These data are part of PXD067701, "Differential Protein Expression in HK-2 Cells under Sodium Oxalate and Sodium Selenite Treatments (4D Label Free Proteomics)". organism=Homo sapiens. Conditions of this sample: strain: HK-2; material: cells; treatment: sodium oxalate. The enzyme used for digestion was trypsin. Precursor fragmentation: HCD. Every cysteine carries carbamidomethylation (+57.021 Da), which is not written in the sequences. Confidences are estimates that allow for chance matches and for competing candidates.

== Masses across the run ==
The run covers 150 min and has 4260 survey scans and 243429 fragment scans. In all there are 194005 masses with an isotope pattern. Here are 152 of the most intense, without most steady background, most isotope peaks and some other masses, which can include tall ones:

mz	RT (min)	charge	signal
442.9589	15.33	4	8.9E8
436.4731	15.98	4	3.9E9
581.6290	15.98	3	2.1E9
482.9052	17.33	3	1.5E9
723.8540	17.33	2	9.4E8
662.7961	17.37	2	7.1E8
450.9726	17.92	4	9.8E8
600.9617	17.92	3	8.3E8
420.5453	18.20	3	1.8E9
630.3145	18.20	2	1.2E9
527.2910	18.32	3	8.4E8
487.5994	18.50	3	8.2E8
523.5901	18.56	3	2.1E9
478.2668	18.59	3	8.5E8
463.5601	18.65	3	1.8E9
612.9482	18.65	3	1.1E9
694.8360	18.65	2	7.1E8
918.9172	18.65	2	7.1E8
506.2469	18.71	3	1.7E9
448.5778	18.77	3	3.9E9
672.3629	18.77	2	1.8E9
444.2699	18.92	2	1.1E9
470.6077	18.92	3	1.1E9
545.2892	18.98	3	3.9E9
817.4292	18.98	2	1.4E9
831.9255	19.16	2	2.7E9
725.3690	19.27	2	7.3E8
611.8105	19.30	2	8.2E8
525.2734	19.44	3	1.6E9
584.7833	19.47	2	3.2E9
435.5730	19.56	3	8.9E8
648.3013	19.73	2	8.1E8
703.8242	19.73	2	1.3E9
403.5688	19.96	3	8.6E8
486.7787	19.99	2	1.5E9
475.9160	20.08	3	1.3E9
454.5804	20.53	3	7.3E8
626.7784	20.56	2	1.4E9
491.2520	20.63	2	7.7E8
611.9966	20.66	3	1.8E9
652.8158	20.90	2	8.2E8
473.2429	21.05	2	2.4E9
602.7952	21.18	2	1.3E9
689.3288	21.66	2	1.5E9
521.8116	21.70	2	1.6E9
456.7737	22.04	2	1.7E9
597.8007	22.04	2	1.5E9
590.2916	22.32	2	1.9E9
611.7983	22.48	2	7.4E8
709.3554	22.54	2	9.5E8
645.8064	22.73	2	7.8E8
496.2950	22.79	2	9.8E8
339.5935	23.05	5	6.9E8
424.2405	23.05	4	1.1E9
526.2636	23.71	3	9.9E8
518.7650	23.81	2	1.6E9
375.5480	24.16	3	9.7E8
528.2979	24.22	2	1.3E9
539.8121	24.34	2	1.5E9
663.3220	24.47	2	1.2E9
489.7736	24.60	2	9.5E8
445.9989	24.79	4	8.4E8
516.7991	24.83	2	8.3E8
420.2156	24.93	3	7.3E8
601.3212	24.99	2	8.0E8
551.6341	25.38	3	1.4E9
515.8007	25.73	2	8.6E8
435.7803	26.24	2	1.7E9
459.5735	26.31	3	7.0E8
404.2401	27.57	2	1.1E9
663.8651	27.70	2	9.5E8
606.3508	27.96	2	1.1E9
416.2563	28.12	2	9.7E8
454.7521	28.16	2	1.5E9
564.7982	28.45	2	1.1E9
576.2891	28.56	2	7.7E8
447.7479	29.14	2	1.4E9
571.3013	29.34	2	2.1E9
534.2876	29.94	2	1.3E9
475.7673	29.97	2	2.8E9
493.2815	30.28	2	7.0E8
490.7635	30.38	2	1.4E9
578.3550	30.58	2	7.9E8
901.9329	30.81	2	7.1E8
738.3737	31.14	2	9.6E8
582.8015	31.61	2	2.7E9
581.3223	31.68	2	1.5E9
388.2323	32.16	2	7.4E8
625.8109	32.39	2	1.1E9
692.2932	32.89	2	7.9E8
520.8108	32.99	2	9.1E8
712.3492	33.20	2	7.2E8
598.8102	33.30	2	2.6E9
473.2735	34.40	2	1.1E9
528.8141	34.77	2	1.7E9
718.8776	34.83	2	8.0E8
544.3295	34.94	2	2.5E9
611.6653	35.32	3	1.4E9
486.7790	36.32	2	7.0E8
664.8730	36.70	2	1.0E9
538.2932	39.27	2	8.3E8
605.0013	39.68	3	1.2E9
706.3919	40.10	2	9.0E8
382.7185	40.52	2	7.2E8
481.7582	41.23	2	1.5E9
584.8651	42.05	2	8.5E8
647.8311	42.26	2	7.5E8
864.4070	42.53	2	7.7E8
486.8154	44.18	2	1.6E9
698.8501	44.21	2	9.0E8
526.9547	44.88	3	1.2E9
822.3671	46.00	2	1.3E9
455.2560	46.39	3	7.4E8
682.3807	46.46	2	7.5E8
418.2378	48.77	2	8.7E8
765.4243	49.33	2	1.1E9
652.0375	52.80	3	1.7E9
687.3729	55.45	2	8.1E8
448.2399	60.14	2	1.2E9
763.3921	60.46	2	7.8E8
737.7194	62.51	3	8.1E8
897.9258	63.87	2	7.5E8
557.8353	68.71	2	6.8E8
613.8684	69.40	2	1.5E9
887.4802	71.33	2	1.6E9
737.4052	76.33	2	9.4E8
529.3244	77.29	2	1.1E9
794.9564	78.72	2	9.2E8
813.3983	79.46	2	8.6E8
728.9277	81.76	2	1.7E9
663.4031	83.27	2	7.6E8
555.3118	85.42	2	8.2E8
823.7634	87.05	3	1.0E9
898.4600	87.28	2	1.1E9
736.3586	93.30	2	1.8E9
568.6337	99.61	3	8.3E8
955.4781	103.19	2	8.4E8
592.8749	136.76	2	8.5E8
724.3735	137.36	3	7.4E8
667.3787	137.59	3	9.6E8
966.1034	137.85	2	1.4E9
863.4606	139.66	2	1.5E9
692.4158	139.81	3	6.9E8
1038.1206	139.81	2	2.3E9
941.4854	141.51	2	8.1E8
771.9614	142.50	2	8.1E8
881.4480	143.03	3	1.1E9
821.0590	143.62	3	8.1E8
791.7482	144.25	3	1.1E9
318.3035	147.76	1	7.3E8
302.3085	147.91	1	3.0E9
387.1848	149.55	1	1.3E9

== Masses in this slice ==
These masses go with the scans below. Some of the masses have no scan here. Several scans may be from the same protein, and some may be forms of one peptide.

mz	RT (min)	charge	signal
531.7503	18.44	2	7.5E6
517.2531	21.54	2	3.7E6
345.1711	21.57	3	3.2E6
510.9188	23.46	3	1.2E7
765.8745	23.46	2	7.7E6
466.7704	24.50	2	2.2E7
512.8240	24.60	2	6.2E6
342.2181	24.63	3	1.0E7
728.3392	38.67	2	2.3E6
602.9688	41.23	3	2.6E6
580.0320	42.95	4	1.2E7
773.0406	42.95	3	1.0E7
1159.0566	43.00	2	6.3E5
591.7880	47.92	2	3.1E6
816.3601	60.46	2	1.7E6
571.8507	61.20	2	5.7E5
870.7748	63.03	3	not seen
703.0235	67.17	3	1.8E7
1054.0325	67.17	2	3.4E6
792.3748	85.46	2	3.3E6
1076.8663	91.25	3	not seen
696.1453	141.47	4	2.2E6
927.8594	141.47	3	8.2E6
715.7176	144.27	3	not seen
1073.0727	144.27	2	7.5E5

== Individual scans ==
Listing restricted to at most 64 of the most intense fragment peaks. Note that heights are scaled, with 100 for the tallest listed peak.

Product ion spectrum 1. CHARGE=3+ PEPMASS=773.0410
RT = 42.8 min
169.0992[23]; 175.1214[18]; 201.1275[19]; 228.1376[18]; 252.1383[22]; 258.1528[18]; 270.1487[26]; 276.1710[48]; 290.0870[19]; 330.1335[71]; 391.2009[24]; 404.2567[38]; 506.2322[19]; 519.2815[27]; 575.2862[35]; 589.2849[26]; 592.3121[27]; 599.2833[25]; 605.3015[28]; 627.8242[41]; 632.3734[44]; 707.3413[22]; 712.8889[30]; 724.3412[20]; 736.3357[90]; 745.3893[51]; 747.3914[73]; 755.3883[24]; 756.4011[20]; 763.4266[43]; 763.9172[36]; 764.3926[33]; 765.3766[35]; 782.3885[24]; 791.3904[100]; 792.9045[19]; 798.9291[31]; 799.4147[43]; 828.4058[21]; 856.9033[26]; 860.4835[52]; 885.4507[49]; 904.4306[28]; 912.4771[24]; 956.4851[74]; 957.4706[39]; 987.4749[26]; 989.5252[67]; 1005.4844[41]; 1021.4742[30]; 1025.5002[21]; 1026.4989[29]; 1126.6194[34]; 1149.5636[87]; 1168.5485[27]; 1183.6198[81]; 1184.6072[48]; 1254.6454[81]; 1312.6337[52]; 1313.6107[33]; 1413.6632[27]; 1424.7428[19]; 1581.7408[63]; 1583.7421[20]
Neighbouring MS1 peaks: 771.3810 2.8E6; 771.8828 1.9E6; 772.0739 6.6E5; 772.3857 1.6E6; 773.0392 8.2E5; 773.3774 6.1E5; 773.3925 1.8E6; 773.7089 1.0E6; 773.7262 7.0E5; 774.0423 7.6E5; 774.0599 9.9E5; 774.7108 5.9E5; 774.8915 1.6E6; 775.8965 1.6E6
Ions assigned: 404.2567 = y3 +KEK, 519.2815 = y4 +D, 632.3734 = y5 +L, 747.3914 = y6 +D, 860.4835 = y7 +I, 989.5252 = y8 +E, 1149.5636 = y9 +C, 575.2862 = y9^2, 1312.6337 = y10 +Y, 1413.6632 = y11 +T, 707.3413 = y11^2, 1581.7408 = y13 +PA, 791.3904 = y13^2, 856.9033 = y14^2 +M, 276.1710 = b2 +FK, 391.2009 = b3 +D, 506.2322 = b4 +D, 605.3015 = b5 +V, 736.3357 = b6 +M, 904.4306 = b8 +PA, 1005.4844 = b9 +T, 1168.5485 = b10 +Y, 1021.4742 = b17^2, 258.1528 = y2-H2O, 782.3885 = y13-H2O^2, 987.4749 = b9-H2O, 169.0992 = int(PA), 252.1383 = int(PAT-H2O), 270.1487 = int(PAT), 330.1335 = int(DDV)
Likeliest peptide: FKDDVMPATYCEIDLDKEK
Confidence: 99%
Protein: Transmembrane 9 superfamily member 3 (TM9SF3, Q9HD45)

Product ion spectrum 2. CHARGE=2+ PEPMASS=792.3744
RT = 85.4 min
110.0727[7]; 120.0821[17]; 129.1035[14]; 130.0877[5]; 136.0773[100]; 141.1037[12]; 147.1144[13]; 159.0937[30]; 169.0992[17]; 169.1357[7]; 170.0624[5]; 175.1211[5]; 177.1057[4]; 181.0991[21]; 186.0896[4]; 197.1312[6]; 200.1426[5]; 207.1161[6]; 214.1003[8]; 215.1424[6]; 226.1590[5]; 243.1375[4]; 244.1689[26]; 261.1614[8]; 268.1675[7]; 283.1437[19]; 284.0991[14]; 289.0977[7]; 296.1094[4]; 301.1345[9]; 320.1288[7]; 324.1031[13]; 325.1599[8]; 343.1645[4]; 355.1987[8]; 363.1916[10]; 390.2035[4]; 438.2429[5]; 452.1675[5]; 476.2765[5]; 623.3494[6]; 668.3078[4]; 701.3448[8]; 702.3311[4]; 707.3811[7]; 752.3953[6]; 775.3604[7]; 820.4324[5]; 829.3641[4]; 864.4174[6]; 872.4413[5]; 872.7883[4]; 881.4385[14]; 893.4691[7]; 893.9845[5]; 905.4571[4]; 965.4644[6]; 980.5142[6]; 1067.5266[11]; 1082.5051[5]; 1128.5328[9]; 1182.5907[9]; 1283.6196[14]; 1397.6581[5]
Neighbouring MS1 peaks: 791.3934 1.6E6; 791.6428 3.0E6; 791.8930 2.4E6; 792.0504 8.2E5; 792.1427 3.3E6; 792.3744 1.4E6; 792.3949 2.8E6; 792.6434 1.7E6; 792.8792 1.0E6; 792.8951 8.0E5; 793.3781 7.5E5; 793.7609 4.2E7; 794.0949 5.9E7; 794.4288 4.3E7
Ions assigned: 147.1144 = y1 +K, 363.1916 = y3 +SE, 476.2765 = y4 +L, 623.3494 = y5 +F, 752.3953 = y6 +E, 881.4385 = y7 +E, 980.5142 = y8 +V, 1067.5266 = y9 +S, 1283.6196 = y11 +TD, 1397.6581 = y12 +N, 301.1345 = b2 +WN, 129.1035 = y1-H2O, 130.0877 = y1-NH3, 864.4174 = y7-NH3, 120.0821 = Imm-F, 159.0937 = Imm-W
Likeliest peptide: WNTDSVEEFLSEK
Confidence: 99%
Protein: Selenoprotein F (SELENOF, O60613)

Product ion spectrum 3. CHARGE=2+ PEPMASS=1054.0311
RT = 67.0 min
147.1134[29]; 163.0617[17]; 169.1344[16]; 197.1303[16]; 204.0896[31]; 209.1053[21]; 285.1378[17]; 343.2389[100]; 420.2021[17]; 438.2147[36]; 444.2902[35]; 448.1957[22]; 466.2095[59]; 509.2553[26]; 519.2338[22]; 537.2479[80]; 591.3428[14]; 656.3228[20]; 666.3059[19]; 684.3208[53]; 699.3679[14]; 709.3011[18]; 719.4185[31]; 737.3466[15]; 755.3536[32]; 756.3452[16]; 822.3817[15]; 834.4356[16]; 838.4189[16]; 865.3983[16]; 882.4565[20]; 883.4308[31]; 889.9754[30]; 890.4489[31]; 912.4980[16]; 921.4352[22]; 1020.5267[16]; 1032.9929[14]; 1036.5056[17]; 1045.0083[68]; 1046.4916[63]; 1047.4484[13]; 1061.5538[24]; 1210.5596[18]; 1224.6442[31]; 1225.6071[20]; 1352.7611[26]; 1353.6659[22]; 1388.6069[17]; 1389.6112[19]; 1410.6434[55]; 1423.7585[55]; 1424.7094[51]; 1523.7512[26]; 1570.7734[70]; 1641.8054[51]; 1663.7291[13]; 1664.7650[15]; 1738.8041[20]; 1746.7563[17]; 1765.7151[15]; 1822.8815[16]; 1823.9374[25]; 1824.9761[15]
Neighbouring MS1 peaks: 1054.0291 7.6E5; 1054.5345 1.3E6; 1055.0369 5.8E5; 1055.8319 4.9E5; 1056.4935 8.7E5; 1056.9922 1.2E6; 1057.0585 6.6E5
Ions assigned: 147.1134 = y1 +K, 343.2389 = y3 +PV, 444.2902 = y4 +T, 591.3428 = y5 +F, 719.4185 = y6 +Q, 834.4356 = y7 +D, 1061.5538 = y9 +NL, 1224.6442 = y10 +Y, 1423.7585 = y12 +AQ, 1570.7734 = y13 +F, 1641.8054 = y14 +A, 466.2095 = b5, 537.2479 = b6 +A, 684.3208 = b7 +F, 755.3536 = b8 +A, 1046.4916 = b10 +QY, 1388.6069 = b13 +NLD, 1663.7291 = b15 +QF, 448.1957 = b5-H2O, 519.2338 = b6-H2O, 666.3059 = b7-H2O, 737.3466 = b8-H2O, 865.3983 = b9-H2O, 1746.7563 = b16-H2O, 438.2147 = a5, 656.3228 = a7, 1045.0083 = parent-H2O^2, 169.1344 = int(PV-CO), 197.1303 = int(PV), 209.1053 = int(AH), 1389.6112 = b13+i
Likeliest peptide: EGAAHAFAQYNLDQFTPVK
Confidence: 99%
Protein: F-actin-capping protein subunit alpha-2 (CAPZA2, P47755)

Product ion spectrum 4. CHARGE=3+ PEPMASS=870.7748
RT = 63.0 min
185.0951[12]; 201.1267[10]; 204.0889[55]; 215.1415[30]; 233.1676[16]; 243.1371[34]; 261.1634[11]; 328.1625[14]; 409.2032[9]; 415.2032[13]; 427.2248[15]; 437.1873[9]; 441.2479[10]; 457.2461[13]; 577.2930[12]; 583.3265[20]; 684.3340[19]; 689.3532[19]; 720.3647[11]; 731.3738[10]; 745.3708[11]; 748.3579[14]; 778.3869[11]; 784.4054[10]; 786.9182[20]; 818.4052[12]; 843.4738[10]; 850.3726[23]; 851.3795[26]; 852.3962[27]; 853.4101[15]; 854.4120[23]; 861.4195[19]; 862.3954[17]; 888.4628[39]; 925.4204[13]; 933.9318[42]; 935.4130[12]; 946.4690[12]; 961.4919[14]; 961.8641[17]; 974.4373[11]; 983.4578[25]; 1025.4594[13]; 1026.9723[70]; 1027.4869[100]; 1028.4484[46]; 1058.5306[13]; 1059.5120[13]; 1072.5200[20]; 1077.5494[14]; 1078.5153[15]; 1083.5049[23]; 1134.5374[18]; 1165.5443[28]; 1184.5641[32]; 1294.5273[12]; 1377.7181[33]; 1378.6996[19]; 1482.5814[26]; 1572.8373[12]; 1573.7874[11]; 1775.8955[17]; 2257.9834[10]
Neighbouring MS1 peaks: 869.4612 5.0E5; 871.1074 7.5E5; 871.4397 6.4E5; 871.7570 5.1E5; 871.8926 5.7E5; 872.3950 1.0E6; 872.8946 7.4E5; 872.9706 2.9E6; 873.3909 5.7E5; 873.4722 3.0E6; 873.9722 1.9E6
Ions assigned: 583.3265 = y5, 843.4738 = y7 +LF, 1377.7181 = y12, 689.3532 = y12^2, 818.4052 = y14^2 +EE, 933.9318 = y16^2 +CA, 983.4578 = y17^2 +V, 1026.9723 = y18^2 +S, 1083.5049 = y19^2 +L, 1184.5641 = y21^2 +TT, 243.1371 = b2 +LE, 745.3708 = y13-NH3^2, 925.4204 = y16-NH3^2, 974.4373 = y17-H2O^2, 427.2248 = b4-H2O, 215.1415 = a2
Likeliest peptide: LETTLSVCAEEPDHGQLFTHLGR
Confidence: 90%
Protein: TNFAIP3-interacting protein 1 (TNIP1, Q15025)

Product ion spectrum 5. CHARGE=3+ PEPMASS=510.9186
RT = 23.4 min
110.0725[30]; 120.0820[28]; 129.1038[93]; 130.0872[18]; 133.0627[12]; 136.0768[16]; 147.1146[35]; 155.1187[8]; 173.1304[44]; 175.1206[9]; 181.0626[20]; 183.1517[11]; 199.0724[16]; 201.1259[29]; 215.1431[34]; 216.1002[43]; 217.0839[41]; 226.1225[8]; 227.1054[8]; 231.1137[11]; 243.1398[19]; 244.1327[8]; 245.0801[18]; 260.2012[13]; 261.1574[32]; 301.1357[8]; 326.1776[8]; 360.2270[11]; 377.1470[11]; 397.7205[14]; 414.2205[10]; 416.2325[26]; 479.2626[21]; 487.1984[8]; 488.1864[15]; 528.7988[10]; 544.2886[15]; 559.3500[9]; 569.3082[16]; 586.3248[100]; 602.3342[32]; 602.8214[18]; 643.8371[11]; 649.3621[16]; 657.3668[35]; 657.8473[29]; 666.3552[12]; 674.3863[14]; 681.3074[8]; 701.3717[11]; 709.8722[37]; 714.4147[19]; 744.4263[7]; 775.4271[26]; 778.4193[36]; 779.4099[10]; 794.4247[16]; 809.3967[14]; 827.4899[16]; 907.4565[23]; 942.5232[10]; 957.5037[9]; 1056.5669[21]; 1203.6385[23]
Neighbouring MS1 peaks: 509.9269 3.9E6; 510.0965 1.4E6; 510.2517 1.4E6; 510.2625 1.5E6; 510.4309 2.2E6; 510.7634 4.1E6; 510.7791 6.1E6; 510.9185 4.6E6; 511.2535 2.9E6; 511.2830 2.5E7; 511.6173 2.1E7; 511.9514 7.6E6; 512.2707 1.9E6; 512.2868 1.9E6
Ions assigned: 175.1206 = y1 +R, 416.2325 = y4 +PSG, 544.2886 = y5 +Q, 657.3668 = y6 +L, 794.4247 = y7 +H, 397.7205 = y7^2, 957.5037 = y8 +Y, 479.2626 = y8^2, 586.3248 = y10^2 +TI, 643.8371 = y11^2 +D, 245.0801 = b2 +DE, 217.0839 = a2, 414.2205 = int(IYH), 110.0725 = Imm-H, 136.0768 = Imm-Y
Likeliest peptide: DEDTIYHLQPSGR
Confidence: 99%
Protein: S-adenosylmethionine synthase isoform type-2 (MAT2A, P31153)

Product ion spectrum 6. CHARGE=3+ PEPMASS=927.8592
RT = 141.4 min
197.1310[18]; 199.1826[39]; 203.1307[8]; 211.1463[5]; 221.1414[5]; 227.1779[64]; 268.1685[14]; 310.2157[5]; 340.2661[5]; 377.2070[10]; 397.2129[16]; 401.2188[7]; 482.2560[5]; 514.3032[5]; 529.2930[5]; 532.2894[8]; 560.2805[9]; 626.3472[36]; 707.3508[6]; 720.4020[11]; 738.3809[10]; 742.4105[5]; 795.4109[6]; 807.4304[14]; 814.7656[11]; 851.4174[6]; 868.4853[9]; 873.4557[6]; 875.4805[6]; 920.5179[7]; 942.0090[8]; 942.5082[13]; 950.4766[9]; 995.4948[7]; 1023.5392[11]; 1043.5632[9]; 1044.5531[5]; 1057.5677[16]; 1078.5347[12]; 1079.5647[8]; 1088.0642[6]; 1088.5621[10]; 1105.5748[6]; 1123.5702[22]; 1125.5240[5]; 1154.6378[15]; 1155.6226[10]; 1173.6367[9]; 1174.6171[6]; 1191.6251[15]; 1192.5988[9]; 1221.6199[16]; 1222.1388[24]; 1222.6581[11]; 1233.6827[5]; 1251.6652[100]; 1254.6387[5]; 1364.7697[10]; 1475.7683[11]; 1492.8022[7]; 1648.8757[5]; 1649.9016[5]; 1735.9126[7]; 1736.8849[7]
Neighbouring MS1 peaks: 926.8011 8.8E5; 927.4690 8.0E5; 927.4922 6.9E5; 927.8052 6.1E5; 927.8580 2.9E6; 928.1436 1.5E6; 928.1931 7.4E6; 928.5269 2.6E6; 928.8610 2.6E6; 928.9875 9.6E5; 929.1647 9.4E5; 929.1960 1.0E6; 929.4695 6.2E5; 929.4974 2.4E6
Ions assigned: 377.2070 = y3 +TEK, 720.4020 = y6 +PFV, 807.4304 = y7 +S, 920.5179 = y8 +L, 1057.5677 = y9 +H, 529.2930 = y9^2, 1154.6378 = y10 +P, 1251.6652 = y11 +P, 626.3472 = y11^2, 1364.7697 = y12 +L, 1492.8022 = y13 +Q, 1648.8757 = y15 +GV, 1735.9126 = y16 +S, 868.4853 = y16^2, 942.0090 = y17^2 +F, 1023.5392 = y18^2 +Y, 1088.0642 = y19^2 +E, 1123.5702 = y20^2 +A, 1221.6199 = y22^2 +PV, 814.7656 = y22^3, 227.1779 = b2 +LL, 340.2661 = b3 +L, 1233.6827 = y11-H2O, 1475.7683 = y13-NH3, 1079.5647 = y19-NH3^2, 199.1826 = a2, 197.1310 = int(PV), 211.1463 = int(LP), 268.1685 = int(PVA), 310.2157 = int(LPV), 397.2129 = int(PVAE), 532.2894 = int(PPHLS), 942.5082 = y17^2+i, 1088.5621 = y19^2+i
Likeliest peptide: LLLPVAEYFSGVQLPPHLSPFVTEK
Confidence: 99%
Protein: Pescadillo homolog (PES1, O00541)

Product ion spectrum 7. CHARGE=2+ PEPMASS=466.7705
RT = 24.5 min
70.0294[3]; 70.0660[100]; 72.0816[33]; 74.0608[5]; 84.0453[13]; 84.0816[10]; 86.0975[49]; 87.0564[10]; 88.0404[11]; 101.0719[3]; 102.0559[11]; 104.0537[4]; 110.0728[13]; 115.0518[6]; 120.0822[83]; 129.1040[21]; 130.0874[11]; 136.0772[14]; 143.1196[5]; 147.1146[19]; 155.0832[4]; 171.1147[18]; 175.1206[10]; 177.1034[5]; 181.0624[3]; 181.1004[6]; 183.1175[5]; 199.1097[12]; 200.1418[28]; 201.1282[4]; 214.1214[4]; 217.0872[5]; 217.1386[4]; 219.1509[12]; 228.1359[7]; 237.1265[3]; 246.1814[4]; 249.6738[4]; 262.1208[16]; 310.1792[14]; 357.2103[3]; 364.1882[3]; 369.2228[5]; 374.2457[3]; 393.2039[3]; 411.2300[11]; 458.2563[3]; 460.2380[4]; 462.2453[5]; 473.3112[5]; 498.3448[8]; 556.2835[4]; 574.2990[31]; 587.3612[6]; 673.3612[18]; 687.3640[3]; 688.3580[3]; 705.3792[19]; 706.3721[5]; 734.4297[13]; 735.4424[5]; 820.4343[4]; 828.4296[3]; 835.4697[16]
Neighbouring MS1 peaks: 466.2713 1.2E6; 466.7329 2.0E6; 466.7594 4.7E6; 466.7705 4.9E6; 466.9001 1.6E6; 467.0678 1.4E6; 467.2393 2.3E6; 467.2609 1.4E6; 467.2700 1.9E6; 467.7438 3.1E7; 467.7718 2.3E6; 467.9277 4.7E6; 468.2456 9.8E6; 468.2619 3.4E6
Ions assigned: 147.1146 = y1 +K, 246.1814 = y2 +V, 374.2457 = y3 +Q, 473.3112 = y4 +V, 587.3612 = y5 +N, 734.4297 = y6 +F, 835.4697 = y7 +T, 199.1097 = b2 +PT, 687.3640 = b6, 129.1040 = y1-H2O, 130.0874 = y1-NH3, 357.2103 = y3-NH3, 181.1004 = b2-H2O, 171.1147 = a2, 458.2563 = parent-NH3^2, 200.1418 = int(VQ-CO), 214.1214 = int(NV), 228.1359 = int(VQ), 262.1208 = int(FN), 70.0660 = Imm-P, 72.0816 = Imm-V, 74.0608 = Imm-T, 84.0453 = Imm-Q-NH3, 84.0816 = Imm-K-NH3, 87.0564 = Imm-N, 101.0719 = Imm-Q, 120.0822 = Imm-F
Likeliest peptide: PTFNVQVK
Confidence: 90%

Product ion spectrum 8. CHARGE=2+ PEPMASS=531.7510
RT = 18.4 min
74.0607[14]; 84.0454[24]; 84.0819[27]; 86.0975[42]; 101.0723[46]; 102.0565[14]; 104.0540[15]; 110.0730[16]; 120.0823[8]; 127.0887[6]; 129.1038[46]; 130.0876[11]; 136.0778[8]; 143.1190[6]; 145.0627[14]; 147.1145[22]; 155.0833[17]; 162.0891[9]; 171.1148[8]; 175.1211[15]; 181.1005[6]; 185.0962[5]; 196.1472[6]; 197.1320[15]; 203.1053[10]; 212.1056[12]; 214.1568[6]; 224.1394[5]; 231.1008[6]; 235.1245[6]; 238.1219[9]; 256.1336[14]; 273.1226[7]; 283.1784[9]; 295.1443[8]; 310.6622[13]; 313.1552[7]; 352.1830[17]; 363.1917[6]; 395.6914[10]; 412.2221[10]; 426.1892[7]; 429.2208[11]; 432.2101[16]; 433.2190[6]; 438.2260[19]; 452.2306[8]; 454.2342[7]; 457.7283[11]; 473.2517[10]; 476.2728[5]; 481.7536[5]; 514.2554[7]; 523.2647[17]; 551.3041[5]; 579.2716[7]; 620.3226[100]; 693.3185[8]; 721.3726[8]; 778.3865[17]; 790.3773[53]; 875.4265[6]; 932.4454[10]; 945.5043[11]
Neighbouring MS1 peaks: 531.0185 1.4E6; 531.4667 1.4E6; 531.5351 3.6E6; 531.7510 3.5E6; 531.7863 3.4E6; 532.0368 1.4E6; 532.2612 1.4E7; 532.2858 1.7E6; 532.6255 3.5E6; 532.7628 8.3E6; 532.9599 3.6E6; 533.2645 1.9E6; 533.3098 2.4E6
Ions assigned: 175.1211 = y1 +R, 432.2101 = y3 +PC, 693.3185 = y5 +NF, 790.3773 = y6 +P, 395.6914 = y6^2, 145.0627 = b2 +SG, 273.1226 = b3 +Q, 84.0454 = Imm-Q-NH3, 101.0723 = Imm-Q, 120.0823 = Imm-F
Likeliest peptide: SGQPNFPCR
Confidence: 99%
Protein: Transmembrane 9 superfamily member 3 (TM9SF3, Q9HD45)

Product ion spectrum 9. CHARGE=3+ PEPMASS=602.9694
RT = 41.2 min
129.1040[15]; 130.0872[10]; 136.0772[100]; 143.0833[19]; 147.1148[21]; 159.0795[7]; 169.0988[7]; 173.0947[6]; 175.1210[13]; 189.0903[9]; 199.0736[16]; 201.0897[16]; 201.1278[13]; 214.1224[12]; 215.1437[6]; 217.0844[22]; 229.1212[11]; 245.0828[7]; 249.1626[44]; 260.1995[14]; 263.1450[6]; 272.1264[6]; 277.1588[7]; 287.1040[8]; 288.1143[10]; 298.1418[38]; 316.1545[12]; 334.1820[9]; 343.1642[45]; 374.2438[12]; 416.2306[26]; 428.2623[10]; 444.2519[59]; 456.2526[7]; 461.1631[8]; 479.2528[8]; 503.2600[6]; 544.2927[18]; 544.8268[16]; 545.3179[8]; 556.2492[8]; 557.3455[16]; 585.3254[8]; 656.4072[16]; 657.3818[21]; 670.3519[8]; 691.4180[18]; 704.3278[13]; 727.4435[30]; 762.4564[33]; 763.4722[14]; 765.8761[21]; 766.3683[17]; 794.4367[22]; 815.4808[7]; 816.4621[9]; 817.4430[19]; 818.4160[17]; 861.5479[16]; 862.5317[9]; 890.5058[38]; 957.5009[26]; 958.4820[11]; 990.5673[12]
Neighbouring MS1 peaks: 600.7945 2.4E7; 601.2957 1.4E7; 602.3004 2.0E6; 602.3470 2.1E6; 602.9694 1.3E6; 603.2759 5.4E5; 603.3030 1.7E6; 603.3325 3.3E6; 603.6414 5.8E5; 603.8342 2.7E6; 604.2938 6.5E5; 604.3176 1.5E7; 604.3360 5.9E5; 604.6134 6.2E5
Compared with scan 5, the neutral mass is about 276.15 Da heavier. The peaks in common include scan 5's y1, y4, y5, y6, y7, y8 and y8^2.
Ions assigned: 175.1210 = y1 +R, 416.2306 = y4 +PSG, 544.2927 = y5 +Q, 657.3818 = y6 +L, 794.4367 = y7 +H, 957.5009 = y8 +Y, 479.2528 = y8^2, 765.8761 = y13^2, 277.1588 = b2 +YL, 249.1626 = a2, 136.0772 = Imm-Y
Likeliest peptide: YLDEDTIYHLQPSGR
Confidence: 90%
Protein: S-adenosylmethionine synthase isoform type-2 (MAT2A, P31153)
Looks chimeric with: DTVYAVIPAEK (2+, m/z 603.33): 147.1148 = y1, 217.0844 = b2, 316.1545 = b3, 444.2519 = y4, 656.4072 = y6, 727.4435 = y7, 890.5058 = y8

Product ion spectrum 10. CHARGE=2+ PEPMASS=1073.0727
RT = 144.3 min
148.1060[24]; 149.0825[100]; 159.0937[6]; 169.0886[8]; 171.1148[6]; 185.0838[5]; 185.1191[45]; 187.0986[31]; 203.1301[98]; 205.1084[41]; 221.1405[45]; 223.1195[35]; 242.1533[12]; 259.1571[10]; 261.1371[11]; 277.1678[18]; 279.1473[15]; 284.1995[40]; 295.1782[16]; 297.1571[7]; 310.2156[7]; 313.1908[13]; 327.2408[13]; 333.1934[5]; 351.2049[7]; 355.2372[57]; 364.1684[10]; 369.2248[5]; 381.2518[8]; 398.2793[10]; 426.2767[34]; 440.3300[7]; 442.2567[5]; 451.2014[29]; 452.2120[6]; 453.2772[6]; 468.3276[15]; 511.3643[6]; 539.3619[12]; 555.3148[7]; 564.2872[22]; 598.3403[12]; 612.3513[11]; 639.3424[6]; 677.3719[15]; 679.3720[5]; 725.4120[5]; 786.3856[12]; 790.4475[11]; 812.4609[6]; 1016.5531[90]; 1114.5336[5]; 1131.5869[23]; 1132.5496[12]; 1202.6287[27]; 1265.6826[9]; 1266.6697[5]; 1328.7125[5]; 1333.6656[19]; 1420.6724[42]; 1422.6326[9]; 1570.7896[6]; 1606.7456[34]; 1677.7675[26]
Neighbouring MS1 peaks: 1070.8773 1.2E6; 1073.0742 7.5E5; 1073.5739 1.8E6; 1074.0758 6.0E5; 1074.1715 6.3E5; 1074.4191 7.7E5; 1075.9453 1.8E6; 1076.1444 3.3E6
Ions assigned: 364.1684 = y3 +CGK, 451.2014 = y4 +S, 564.2872 = y5 +L, 677.3719 = y6 +L, 790.4475 = y7 +L, 1016.5531 = y9 +PE, 1131.5869 = y10 +D, 1202.6287 = y11 +A, 1333.6656 = y12 +M, 1420.6724 = y13 +S, 1606.7456 = y14 +W, 171.1148 = b2 +GI, 284.1995 = b3 +L, 355.2372 = b4 +A, 468.3276 = b5 +I, 539.3619 = b6 +A, 812.4609 = b8 +WS, 327.2408 = a4, 440.3300 = a5, 511.3643 = a6, 453.2772 = int(PELL), 159.0937 = Imm-W
Likeliest peptide: GILAIAWSMADPELLLSCGK
Confidence: 99%
Protein: Protein transport protein Sec31A (SEC31A, O94979)

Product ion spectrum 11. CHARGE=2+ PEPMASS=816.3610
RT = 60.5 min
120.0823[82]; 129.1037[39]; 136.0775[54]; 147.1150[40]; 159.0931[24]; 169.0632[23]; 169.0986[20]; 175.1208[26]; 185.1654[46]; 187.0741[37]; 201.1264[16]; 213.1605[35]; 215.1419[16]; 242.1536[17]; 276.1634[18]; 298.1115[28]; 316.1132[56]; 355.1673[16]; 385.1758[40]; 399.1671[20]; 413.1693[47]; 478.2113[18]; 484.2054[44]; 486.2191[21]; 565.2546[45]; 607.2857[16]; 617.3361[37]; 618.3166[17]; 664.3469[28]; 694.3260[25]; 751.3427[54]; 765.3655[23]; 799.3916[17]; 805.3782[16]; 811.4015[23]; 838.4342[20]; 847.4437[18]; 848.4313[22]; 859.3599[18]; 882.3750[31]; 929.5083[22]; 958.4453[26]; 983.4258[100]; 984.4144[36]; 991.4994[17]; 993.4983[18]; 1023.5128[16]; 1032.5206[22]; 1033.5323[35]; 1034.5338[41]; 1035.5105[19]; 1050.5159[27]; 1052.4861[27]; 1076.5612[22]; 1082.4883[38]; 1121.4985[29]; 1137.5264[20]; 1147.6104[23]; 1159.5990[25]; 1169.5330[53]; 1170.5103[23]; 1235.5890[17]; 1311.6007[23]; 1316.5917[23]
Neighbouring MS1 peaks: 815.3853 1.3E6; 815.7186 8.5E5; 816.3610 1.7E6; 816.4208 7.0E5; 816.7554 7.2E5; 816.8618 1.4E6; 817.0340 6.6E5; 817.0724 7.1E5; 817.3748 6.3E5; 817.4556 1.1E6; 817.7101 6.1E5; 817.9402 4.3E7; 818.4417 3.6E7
Ions assigned: 147.1150 = y1 +K, 276.1634 = y2 +E, 478.2113 = y4 +SD, 565.2546 = y5 +S, 751.3427 = y6 +W, 882.3750 = y7 +M, 983.4258 = y8 +T, 1082.4883 = y9 +V, 1169.5330 = y10 +S, 1316.5917 = y11 +F, 187.0741 = b2 +EG, 316.1132 = b3 +E, 129.1037 = y1-H2O, 169.0632 = b2-H2O, 298.1115 = b3-H2O, 120.0823 = Imm-F, 159.0931 = Imm-W
Likeliest peptide: EGEFSVTMWSSDEK
Confidence: 99%
Protein: Transcriptional repressor protein YY1 (YY1, P25490)

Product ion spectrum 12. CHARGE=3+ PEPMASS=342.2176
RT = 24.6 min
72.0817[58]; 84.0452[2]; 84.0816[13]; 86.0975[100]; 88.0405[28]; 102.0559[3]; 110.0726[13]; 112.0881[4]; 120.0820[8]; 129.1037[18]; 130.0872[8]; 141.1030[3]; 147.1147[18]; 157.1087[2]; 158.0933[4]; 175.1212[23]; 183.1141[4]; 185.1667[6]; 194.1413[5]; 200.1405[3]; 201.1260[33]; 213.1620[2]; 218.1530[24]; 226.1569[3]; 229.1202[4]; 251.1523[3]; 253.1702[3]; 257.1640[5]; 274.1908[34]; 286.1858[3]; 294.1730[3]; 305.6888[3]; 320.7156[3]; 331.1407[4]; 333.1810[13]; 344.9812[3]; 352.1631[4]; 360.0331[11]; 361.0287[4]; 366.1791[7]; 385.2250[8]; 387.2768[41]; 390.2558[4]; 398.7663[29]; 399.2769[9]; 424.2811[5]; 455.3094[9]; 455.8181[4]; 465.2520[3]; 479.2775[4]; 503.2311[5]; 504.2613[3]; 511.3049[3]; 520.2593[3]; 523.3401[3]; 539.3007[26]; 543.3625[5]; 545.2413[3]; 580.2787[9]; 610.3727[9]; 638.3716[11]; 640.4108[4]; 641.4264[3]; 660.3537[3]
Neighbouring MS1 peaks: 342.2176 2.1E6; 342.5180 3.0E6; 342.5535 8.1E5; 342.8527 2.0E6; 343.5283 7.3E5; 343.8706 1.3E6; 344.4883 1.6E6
Ions assigned: 175.1212 = y1 +R, 274.1908 = y2 +V, 387.2768 = y3 +I, 194.1413 = y3^2, 543.3625 = y5 +GV, 320.7156 = y6^2 +P, 398.7663 = y7^2 +R, 455.3094 = y8^2 +L, 229.1202 = b2 +DL, 385.2250 = b3 +R, 539.3007 = b5 +PG, 638.3716 = b6 +V, 157.1087 = y1-H2O, 158.0933 = y1-NH3, 257.1640 = y2-NH3, 390.2558 = y7-NH3^2, 465.2520 = b4-NH3, 88.0405 = a1, 201.1260 = a2, 511.3049 = a5, 610.3727 = a6, 185.1667 = int(VI-CO), 213.1620 = int(VI), 72.0817 = Imm-V, 86.0975 = Imm-L/I, 112.0881 = Imm-R-NH3
Likeliest peptide: DLRPGVIVR
Confidence: 99%
Protein: S-adenosylmethionine synthase isoform type-2 (MAT2A, P31153) (or a close relative)

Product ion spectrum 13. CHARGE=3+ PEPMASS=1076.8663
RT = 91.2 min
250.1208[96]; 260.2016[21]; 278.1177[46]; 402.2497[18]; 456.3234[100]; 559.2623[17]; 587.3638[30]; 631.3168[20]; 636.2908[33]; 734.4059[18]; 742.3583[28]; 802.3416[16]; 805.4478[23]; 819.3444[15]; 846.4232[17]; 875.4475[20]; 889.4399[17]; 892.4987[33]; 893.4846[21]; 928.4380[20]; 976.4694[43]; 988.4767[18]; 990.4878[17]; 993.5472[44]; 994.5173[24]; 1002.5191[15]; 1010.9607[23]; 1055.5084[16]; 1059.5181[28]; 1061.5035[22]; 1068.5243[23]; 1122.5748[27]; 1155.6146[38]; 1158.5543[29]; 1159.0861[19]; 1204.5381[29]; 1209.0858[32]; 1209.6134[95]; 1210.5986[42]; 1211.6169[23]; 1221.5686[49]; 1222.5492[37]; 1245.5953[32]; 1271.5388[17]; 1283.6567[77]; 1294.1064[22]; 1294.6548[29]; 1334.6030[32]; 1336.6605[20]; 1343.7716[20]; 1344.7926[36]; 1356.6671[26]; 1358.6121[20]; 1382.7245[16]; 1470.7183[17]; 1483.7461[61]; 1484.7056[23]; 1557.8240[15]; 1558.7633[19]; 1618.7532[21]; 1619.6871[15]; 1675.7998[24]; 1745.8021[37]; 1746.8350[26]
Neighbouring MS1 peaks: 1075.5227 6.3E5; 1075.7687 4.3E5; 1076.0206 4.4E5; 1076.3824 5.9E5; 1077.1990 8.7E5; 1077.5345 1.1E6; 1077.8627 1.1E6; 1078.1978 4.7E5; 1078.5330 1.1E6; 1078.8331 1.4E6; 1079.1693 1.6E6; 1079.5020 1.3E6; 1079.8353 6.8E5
Ions assigned: 260.2016 = y2 +LK, 456.3234 = y4 +PV, 587.3638 = y5 +M, 892.4987 = y8 +SAF, 993.5472 = y9 +T, 1122.5748 = y10 +E, 1209.6134 = y11 +S, 1356.6671 = y12 +F, 1470.7183 = y13 +N, 278.1177 = b2 +NY, 1271.5388 = b11, 742.3583 = b13^2 +IV, 1158.5543 = y21-NH3^2, 250.1208 = a2
Likeliest peptide: NYSEGLTMHTHIVSTSNFSETSAFMPVLK
Confidence: 90%
Protein: Protein transport protein Sec31A (SEC31A, O94979)

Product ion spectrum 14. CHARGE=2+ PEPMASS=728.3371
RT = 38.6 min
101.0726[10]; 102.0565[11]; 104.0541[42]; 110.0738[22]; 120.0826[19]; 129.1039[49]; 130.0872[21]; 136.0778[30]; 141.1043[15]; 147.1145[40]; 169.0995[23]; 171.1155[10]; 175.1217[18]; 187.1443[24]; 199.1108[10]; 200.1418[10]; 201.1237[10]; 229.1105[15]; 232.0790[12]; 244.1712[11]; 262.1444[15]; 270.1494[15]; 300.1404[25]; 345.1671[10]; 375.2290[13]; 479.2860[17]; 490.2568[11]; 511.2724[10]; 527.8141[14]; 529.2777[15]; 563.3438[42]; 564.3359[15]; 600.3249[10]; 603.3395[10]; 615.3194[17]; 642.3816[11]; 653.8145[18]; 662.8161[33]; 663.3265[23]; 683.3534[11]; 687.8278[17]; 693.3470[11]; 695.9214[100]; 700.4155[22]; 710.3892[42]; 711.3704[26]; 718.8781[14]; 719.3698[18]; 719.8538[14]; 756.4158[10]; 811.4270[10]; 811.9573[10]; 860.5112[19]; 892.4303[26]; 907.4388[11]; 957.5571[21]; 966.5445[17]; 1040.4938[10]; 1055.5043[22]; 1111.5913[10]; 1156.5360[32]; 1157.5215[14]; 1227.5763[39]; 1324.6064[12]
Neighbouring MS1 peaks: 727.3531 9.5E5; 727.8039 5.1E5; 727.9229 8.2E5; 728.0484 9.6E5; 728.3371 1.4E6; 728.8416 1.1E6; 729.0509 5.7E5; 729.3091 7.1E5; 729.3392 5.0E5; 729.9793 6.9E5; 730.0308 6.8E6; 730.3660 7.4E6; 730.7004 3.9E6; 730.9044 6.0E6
Ions assigned: 147.1145 = y1 +K, 262.1444 = y2 +D, 375.2290 = y3 +L, 490.2568 = y4 +D, 603.3395 = y5 +I, 892.4303 = y7 +CE, 1156.5360 = y9 +TY, 1227.5763 = y10 +A, 1324.6064 = y11 +P, 662.8161 = y11^2, 300.1404 = b3 +MPA, 129.1039 = y1-H2O, 130.0872 = y1-NH3, 653.8145 = y11-H2O^2, 270.1494 = int(PAT), 102.0565 = Imm-E, 104.0541 = Imm-M, 136.0778 = Imm-Y
Likeliest peptide: MPATYCEIDLDK
Confidence: 99%
Protein: Transmembrane 9 superfamily member 3 (TM9SF3, Q9HD45)

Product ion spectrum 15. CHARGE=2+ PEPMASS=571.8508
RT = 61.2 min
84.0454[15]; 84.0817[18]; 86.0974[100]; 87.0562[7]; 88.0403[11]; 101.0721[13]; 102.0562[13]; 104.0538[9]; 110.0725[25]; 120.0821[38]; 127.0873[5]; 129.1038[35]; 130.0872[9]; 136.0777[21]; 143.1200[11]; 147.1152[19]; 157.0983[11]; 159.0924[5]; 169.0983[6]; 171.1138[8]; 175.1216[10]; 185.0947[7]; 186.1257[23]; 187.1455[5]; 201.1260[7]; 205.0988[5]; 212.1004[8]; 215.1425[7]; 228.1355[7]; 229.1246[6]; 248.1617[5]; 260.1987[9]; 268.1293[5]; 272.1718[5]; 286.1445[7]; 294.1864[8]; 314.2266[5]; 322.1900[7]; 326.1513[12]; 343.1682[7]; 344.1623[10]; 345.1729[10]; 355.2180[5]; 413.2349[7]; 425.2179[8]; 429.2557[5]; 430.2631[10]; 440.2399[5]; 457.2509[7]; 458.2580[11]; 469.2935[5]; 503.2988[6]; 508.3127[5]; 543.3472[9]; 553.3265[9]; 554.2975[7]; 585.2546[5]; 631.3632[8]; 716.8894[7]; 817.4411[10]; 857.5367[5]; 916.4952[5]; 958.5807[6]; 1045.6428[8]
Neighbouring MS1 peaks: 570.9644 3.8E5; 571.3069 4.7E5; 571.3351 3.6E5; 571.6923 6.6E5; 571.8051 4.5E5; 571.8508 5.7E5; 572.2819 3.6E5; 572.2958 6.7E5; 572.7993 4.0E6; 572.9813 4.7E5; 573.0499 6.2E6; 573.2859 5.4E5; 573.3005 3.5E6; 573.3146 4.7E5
Ions assigned: 147.1152 = y1 +K, 260.1987 = y2 +L, 1045.6428 = y10, 185.0947 = b2 +PS, 286.1445 = b3 +T, 129.1038 = y1-H2O, 130.0872 = y1-NH3, 268.1293 = b3-H2O, 157.0983 = a2, 84.0454 = Imm-Q-NH3, 84.0817 = Imm-K-NH3, 86.0974 = Imm-L/I, 101.0721 = Imm-Q
Likeliest peptide: PSTTQVVGILK
Confidence: 70%
Protein: F-actin-capping protein subunit alpha-2 (CAPZA2, P47755), if the peptide is right

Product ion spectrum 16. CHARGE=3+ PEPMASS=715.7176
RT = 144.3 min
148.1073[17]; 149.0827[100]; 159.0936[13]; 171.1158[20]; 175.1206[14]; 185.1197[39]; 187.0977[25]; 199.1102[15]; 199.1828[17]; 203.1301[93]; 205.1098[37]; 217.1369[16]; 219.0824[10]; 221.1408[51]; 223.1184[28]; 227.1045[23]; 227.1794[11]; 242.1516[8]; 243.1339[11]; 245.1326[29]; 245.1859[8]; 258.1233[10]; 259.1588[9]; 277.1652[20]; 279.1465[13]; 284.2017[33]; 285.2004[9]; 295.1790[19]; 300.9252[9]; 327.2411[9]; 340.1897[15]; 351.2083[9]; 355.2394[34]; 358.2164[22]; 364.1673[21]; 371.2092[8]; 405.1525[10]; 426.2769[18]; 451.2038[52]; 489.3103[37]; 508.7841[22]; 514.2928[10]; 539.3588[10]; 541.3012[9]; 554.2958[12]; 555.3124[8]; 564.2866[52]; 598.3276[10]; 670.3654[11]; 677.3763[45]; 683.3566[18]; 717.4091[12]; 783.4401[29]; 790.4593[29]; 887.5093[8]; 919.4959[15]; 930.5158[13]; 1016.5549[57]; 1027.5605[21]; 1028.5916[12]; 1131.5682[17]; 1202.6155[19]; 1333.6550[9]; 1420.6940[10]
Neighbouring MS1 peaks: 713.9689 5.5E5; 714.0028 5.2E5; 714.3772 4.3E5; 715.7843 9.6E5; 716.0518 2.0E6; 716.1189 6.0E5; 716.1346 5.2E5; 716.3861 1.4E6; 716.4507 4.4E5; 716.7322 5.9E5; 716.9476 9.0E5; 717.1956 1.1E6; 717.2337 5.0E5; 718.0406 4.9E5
The same neutral mass as scan 10, in a different charge state and at about the same time. Recurring here: that scan's y5, y6, y7, y9, y10, y11, y12 and y13.
Ions assigned: 364.1673 = y3 +CGK, 451.2038 = y4 +S, 564.2866 = y5 +L, 677.3763 = y6 +L, 790.4593 = y7 +L, 919.4959 = y8 +E, 1016.5549 = y9 +P, 508.7841 = y9^2, 1131.5682 = y10 +D, 1202.6155 = y11 +A, 1333.6550 = y12 +M, 1420.6940 = y13 +S, 171.1158 = b2 +GI, 284.2017 = b3 +L, 355.2394 = b4 +A, 539.3588 = b6 +IA, 327.2411 = a4, 340.1897 = int(PEL), 371.2092 = int(IAW), 159.0936 = Imm-W
Likeliest peptide: GILAIAWSMADPELLLSCGK
Confidence: 99%
Protein: Protein transport protein Sec31A (SEC31A, O94979)

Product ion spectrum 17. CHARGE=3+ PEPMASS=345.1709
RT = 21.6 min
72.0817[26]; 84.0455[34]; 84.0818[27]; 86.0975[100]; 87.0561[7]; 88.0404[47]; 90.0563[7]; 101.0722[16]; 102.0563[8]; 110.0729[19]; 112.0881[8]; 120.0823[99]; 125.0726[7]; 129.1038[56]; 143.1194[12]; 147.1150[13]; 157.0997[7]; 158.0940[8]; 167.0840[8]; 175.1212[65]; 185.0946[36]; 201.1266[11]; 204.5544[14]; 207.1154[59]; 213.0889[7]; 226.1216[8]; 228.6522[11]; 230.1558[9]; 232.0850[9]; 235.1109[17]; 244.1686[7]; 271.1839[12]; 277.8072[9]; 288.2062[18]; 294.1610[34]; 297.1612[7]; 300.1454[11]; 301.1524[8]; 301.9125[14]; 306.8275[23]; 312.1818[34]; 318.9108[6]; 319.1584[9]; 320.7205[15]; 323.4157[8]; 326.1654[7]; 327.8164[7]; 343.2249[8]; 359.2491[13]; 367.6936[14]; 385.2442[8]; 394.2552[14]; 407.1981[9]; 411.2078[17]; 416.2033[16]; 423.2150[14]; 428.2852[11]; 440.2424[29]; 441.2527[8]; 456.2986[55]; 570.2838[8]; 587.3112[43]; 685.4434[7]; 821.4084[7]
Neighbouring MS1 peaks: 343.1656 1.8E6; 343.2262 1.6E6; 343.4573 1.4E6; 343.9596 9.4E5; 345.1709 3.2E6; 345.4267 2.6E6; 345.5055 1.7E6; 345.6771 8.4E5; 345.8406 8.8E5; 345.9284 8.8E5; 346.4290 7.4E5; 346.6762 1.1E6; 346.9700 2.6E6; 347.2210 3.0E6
Ions assigned: 175.1212 = y1 +R, 312.1818 = y2 +H, 440.2424 = y3 +Q, 587.3112 = y4 +F, 294.1610 = y4^2, 367.6936 = y5^2 +F, 821.4084 = y6 +S, 411.2078 = y6^2, 306.8275 = y7^3 +P, 213.0889 = b2 +DP, 158.0940 = y1-NH3, 423.2150 = y3-NH3, 570.2838 = y4-NH3, 88.0404 = a1, 185.0946 = a2, 84.0455 = Imm-Q-NH3, 101.0722 = Imm-Q, 110.0729 = Imm-H, 112.0881 = Imm-R-NH3, 120.0823 = Imm-F
Likeliest peptide: DPSFFQHR
Confidence: 99%
Protein: Transmembrane 9 superfamily member 3 (TM9SF3, Q9HD45)

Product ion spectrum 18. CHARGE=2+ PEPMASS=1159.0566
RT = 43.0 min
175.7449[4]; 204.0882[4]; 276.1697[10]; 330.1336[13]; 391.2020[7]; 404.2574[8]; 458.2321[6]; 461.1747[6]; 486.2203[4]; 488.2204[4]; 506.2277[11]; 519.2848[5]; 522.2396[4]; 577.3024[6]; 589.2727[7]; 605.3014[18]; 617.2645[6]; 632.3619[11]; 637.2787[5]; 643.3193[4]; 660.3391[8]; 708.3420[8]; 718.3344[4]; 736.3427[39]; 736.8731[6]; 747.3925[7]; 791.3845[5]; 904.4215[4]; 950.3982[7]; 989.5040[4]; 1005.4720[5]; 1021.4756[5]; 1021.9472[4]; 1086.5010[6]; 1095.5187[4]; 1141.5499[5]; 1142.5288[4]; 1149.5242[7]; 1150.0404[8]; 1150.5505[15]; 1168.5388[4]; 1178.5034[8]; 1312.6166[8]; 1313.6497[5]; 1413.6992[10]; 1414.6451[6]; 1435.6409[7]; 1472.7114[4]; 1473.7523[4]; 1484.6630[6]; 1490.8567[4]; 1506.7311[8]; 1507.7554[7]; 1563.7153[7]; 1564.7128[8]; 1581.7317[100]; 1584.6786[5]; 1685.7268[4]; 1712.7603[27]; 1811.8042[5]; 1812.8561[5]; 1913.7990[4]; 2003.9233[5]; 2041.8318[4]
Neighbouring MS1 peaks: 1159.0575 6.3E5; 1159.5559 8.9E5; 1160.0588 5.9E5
Same neutral mass as scan 1, in a different charge state and at about the same time. Recurring here: that scan's y3, y4, y5, y6, y8, y10, y13 and y13^2.
Ions assigned: 404.2574 = y3 +KEK, 519.2848 = y4 +D, 632.3619 = y5 +L, 747.3925 = y6 +D, 989.5040 = y8 +EI, 1149.5242 = y9 +C, 1312.6166 = y10 +Y, 1581.7317 = y13 +PAT, 791.3845 = y13^2, 1712.7603 = y14 +M, 276.1697 = b2 +FK, 391.2020 = b3 +D, 506.2277 = b4 +D, 605.3014 = b5 +V, 736.3427 = b6 +M, 904.4215 = b8 +PA, 1005.4720 = b9 +T, 1168.5388 = b10 +Y, 1685.7268 = b14, 1913.7990 = b16 +LD, 1021.4756 = b17^2 +K, 1563.7153 = y13-H2O, 1564.7128 = y13-NH3, 488.2204 = b4-H2O, 718.3344 = b6-H2O, 577.3024 = a5, 708.3420 = a6, 1150.0404 = parent-H2O^2, 330.1336 = int(DDV), 461.1747 = int(DDVM), 1150.5505 = parent-H2O^2+i
Likeliest peptide: FKDDVMPATYCEIDLDKEK
Confidence: 99%
Protein: Transmembrane 9 superfamily member 3 (TM9SF3, Q9HD45)

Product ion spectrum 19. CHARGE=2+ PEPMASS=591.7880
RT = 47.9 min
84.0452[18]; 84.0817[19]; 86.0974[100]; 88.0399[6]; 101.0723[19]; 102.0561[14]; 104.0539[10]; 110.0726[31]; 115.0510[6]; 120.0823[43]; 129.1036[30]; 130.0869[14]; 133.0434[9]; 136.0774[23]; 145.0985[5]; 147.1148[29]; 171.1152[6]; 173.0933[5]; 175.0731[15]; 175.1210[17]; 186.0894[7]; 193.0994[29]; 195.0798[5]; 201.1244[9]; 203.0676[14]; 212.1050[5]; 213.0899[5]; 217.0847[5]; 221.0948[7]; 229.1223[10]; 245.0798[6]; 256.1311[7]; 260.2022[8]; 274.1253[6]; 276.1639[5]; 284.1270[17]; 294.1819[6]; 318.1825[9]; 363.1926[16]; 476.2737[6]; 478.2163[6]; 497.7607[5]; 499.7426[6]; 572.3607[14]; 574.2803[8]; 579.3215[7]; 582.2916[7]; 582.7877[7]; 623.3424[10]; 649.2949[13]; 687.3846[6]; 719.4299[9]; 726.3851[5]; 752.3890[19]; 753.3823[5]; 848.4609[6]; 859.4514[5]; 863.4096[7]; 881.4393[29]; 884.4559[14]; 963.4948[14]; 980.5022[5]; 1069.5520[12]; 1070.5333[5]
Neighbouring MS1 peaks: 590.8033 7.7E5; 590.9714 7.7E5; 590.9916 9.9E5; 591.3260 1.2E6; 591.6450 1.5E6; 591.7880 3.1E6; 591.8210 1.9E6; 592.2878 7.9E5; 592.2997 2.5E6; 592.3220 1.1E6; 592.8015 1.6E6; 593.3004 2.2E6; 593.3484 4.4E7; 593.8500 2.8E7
Relative to scan 2, the neutral mass is about 401.17 Da lighter. Shared peaks include that scan's y1, y3, y4, y5, y6, y7 and y8.
Ions assigned: 147.1148 = y1 +K, 363.1926 = y3 +SE, 476.2737 = y4 +L, 623.3424 = y5 +F, 752.3890 = y6 +E, 881.4393 = y7 +E, 980.5022 = y8 +V, 203.0676 = b2 +DS, 129.1036 = y1-H2O, 130.0869 = y1-NH3, 863.4096 = y7-H2O, 284.1270 = b3-H2O, 88.0399 = a1, 175.0731 = a2, 582.7877 = parent-H2O^2, 84.0452 = Imm-E-H2O, 84.0817 = Imm-K-NH3, 86.0974 = Imm-L/I, 102.0561 = Imm-E, 120.0823 = Imm-F
Likeliest peptide: DSVEEFLSEK
Confidence: 99%
Protein: Selenoprotein F (SELENOF, O60613)

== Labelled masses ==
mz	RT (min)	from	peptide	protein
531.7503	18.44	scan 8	SGQPNFPCR	TM9SF3
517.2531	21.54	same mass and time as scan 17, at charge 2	DPSFFQHR	TM9SF3
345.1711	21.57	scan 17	DPSFFQHR	TM9SF3
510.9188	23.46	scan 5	DEDTIYHLQPSGR	MAT2A
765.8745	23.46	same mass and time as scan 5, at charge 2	DEDTIYHLQPSGR	MAT2A
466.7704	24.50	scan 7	PTFNVQVK	-
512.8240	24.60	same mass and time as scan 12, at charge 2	DLRPGVIVR	MAT2A (or a close relative)
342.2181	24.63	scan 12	DLRPGVIVR	MAT2A (or a close relative)
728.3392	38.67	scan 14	MPATYCEIDLDK	TM9SF3
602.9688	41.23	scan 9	YLDEDTIYHLQPSGR	MAT2A
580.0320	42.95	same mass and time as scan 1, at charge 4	FKDDVMPATYCEIDLDKEK	TM9SF3
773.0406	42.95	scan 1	FKDDVMPATYCEIDLDKEK	TM9SF3
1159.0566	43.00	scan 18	FKDDVMPATYCEIDLDKEK	TM9SF3
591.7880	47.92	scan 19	DSVEEFLSEK	SELENOF
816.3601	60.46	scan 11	EGEFSVTMWSSDEK	YY1
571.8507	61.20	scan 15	PSTTQVVGILK (uncertain)	CAPZA2, if the peptide is right
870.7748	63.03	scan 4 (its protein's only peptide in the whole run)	LETTLSVCAEEPDHGQLFTHLGR	TNIP1 (rests on one peptide)
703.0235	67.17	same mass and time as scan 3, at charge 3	EGAAHAFAQYNLDQFTPVK	CAPZA2
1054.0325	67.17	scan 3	EGAAHAFAQYNLDQFTPVK	CAPZA2
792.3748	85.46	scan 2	WNTDSVEEFLSEK	SELENOF
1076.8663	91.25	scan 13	NYSEGLTMHTHIVSTSNFSETSAFMPVLK	SEC31A
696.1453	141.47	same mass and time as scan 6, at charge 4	LLLPVAEYFSGVQLPPHLSPFVTEK	PES1
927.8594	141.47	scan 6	LLLPVAEYFSGVQLPPHLSPFVTEK	PES1
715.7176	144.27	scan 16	GILAIAWSMADPELLLSCGK	SEC31A
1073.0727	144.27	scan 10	GILAIAWSMADPELLLSCGK	SEC31A

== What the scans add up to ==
- Scans 1, 8, 14, 17 and 18: 4 peptides of Transmembrane 9 superfamily member 3 (TM9SF3, Q9HD45). These scans cover residues 98-116, 213-220 and 421-429 of its 589 residues.
- Scans 2 and 19: 2 peptides of Selenoprotein F (SELENOF, O60613). These scans cover residues 149-161 of its 165 residues.
- Scans 5, 9 and 12: 3 peptides of S-adenosylmethionine synthase isoform type-2 (MAT2A, P31153). These scans cover residues 235-249 and 354-362 of its 395 residues. 1 of the peptides could also come from a close relative.
- Scans 10, 13 and 16: 2 peptides of Protein transport protein Sec31A (SEC31A, O94979). These scans cover residues 262-281 and 1181-1209 of its 1220 residues.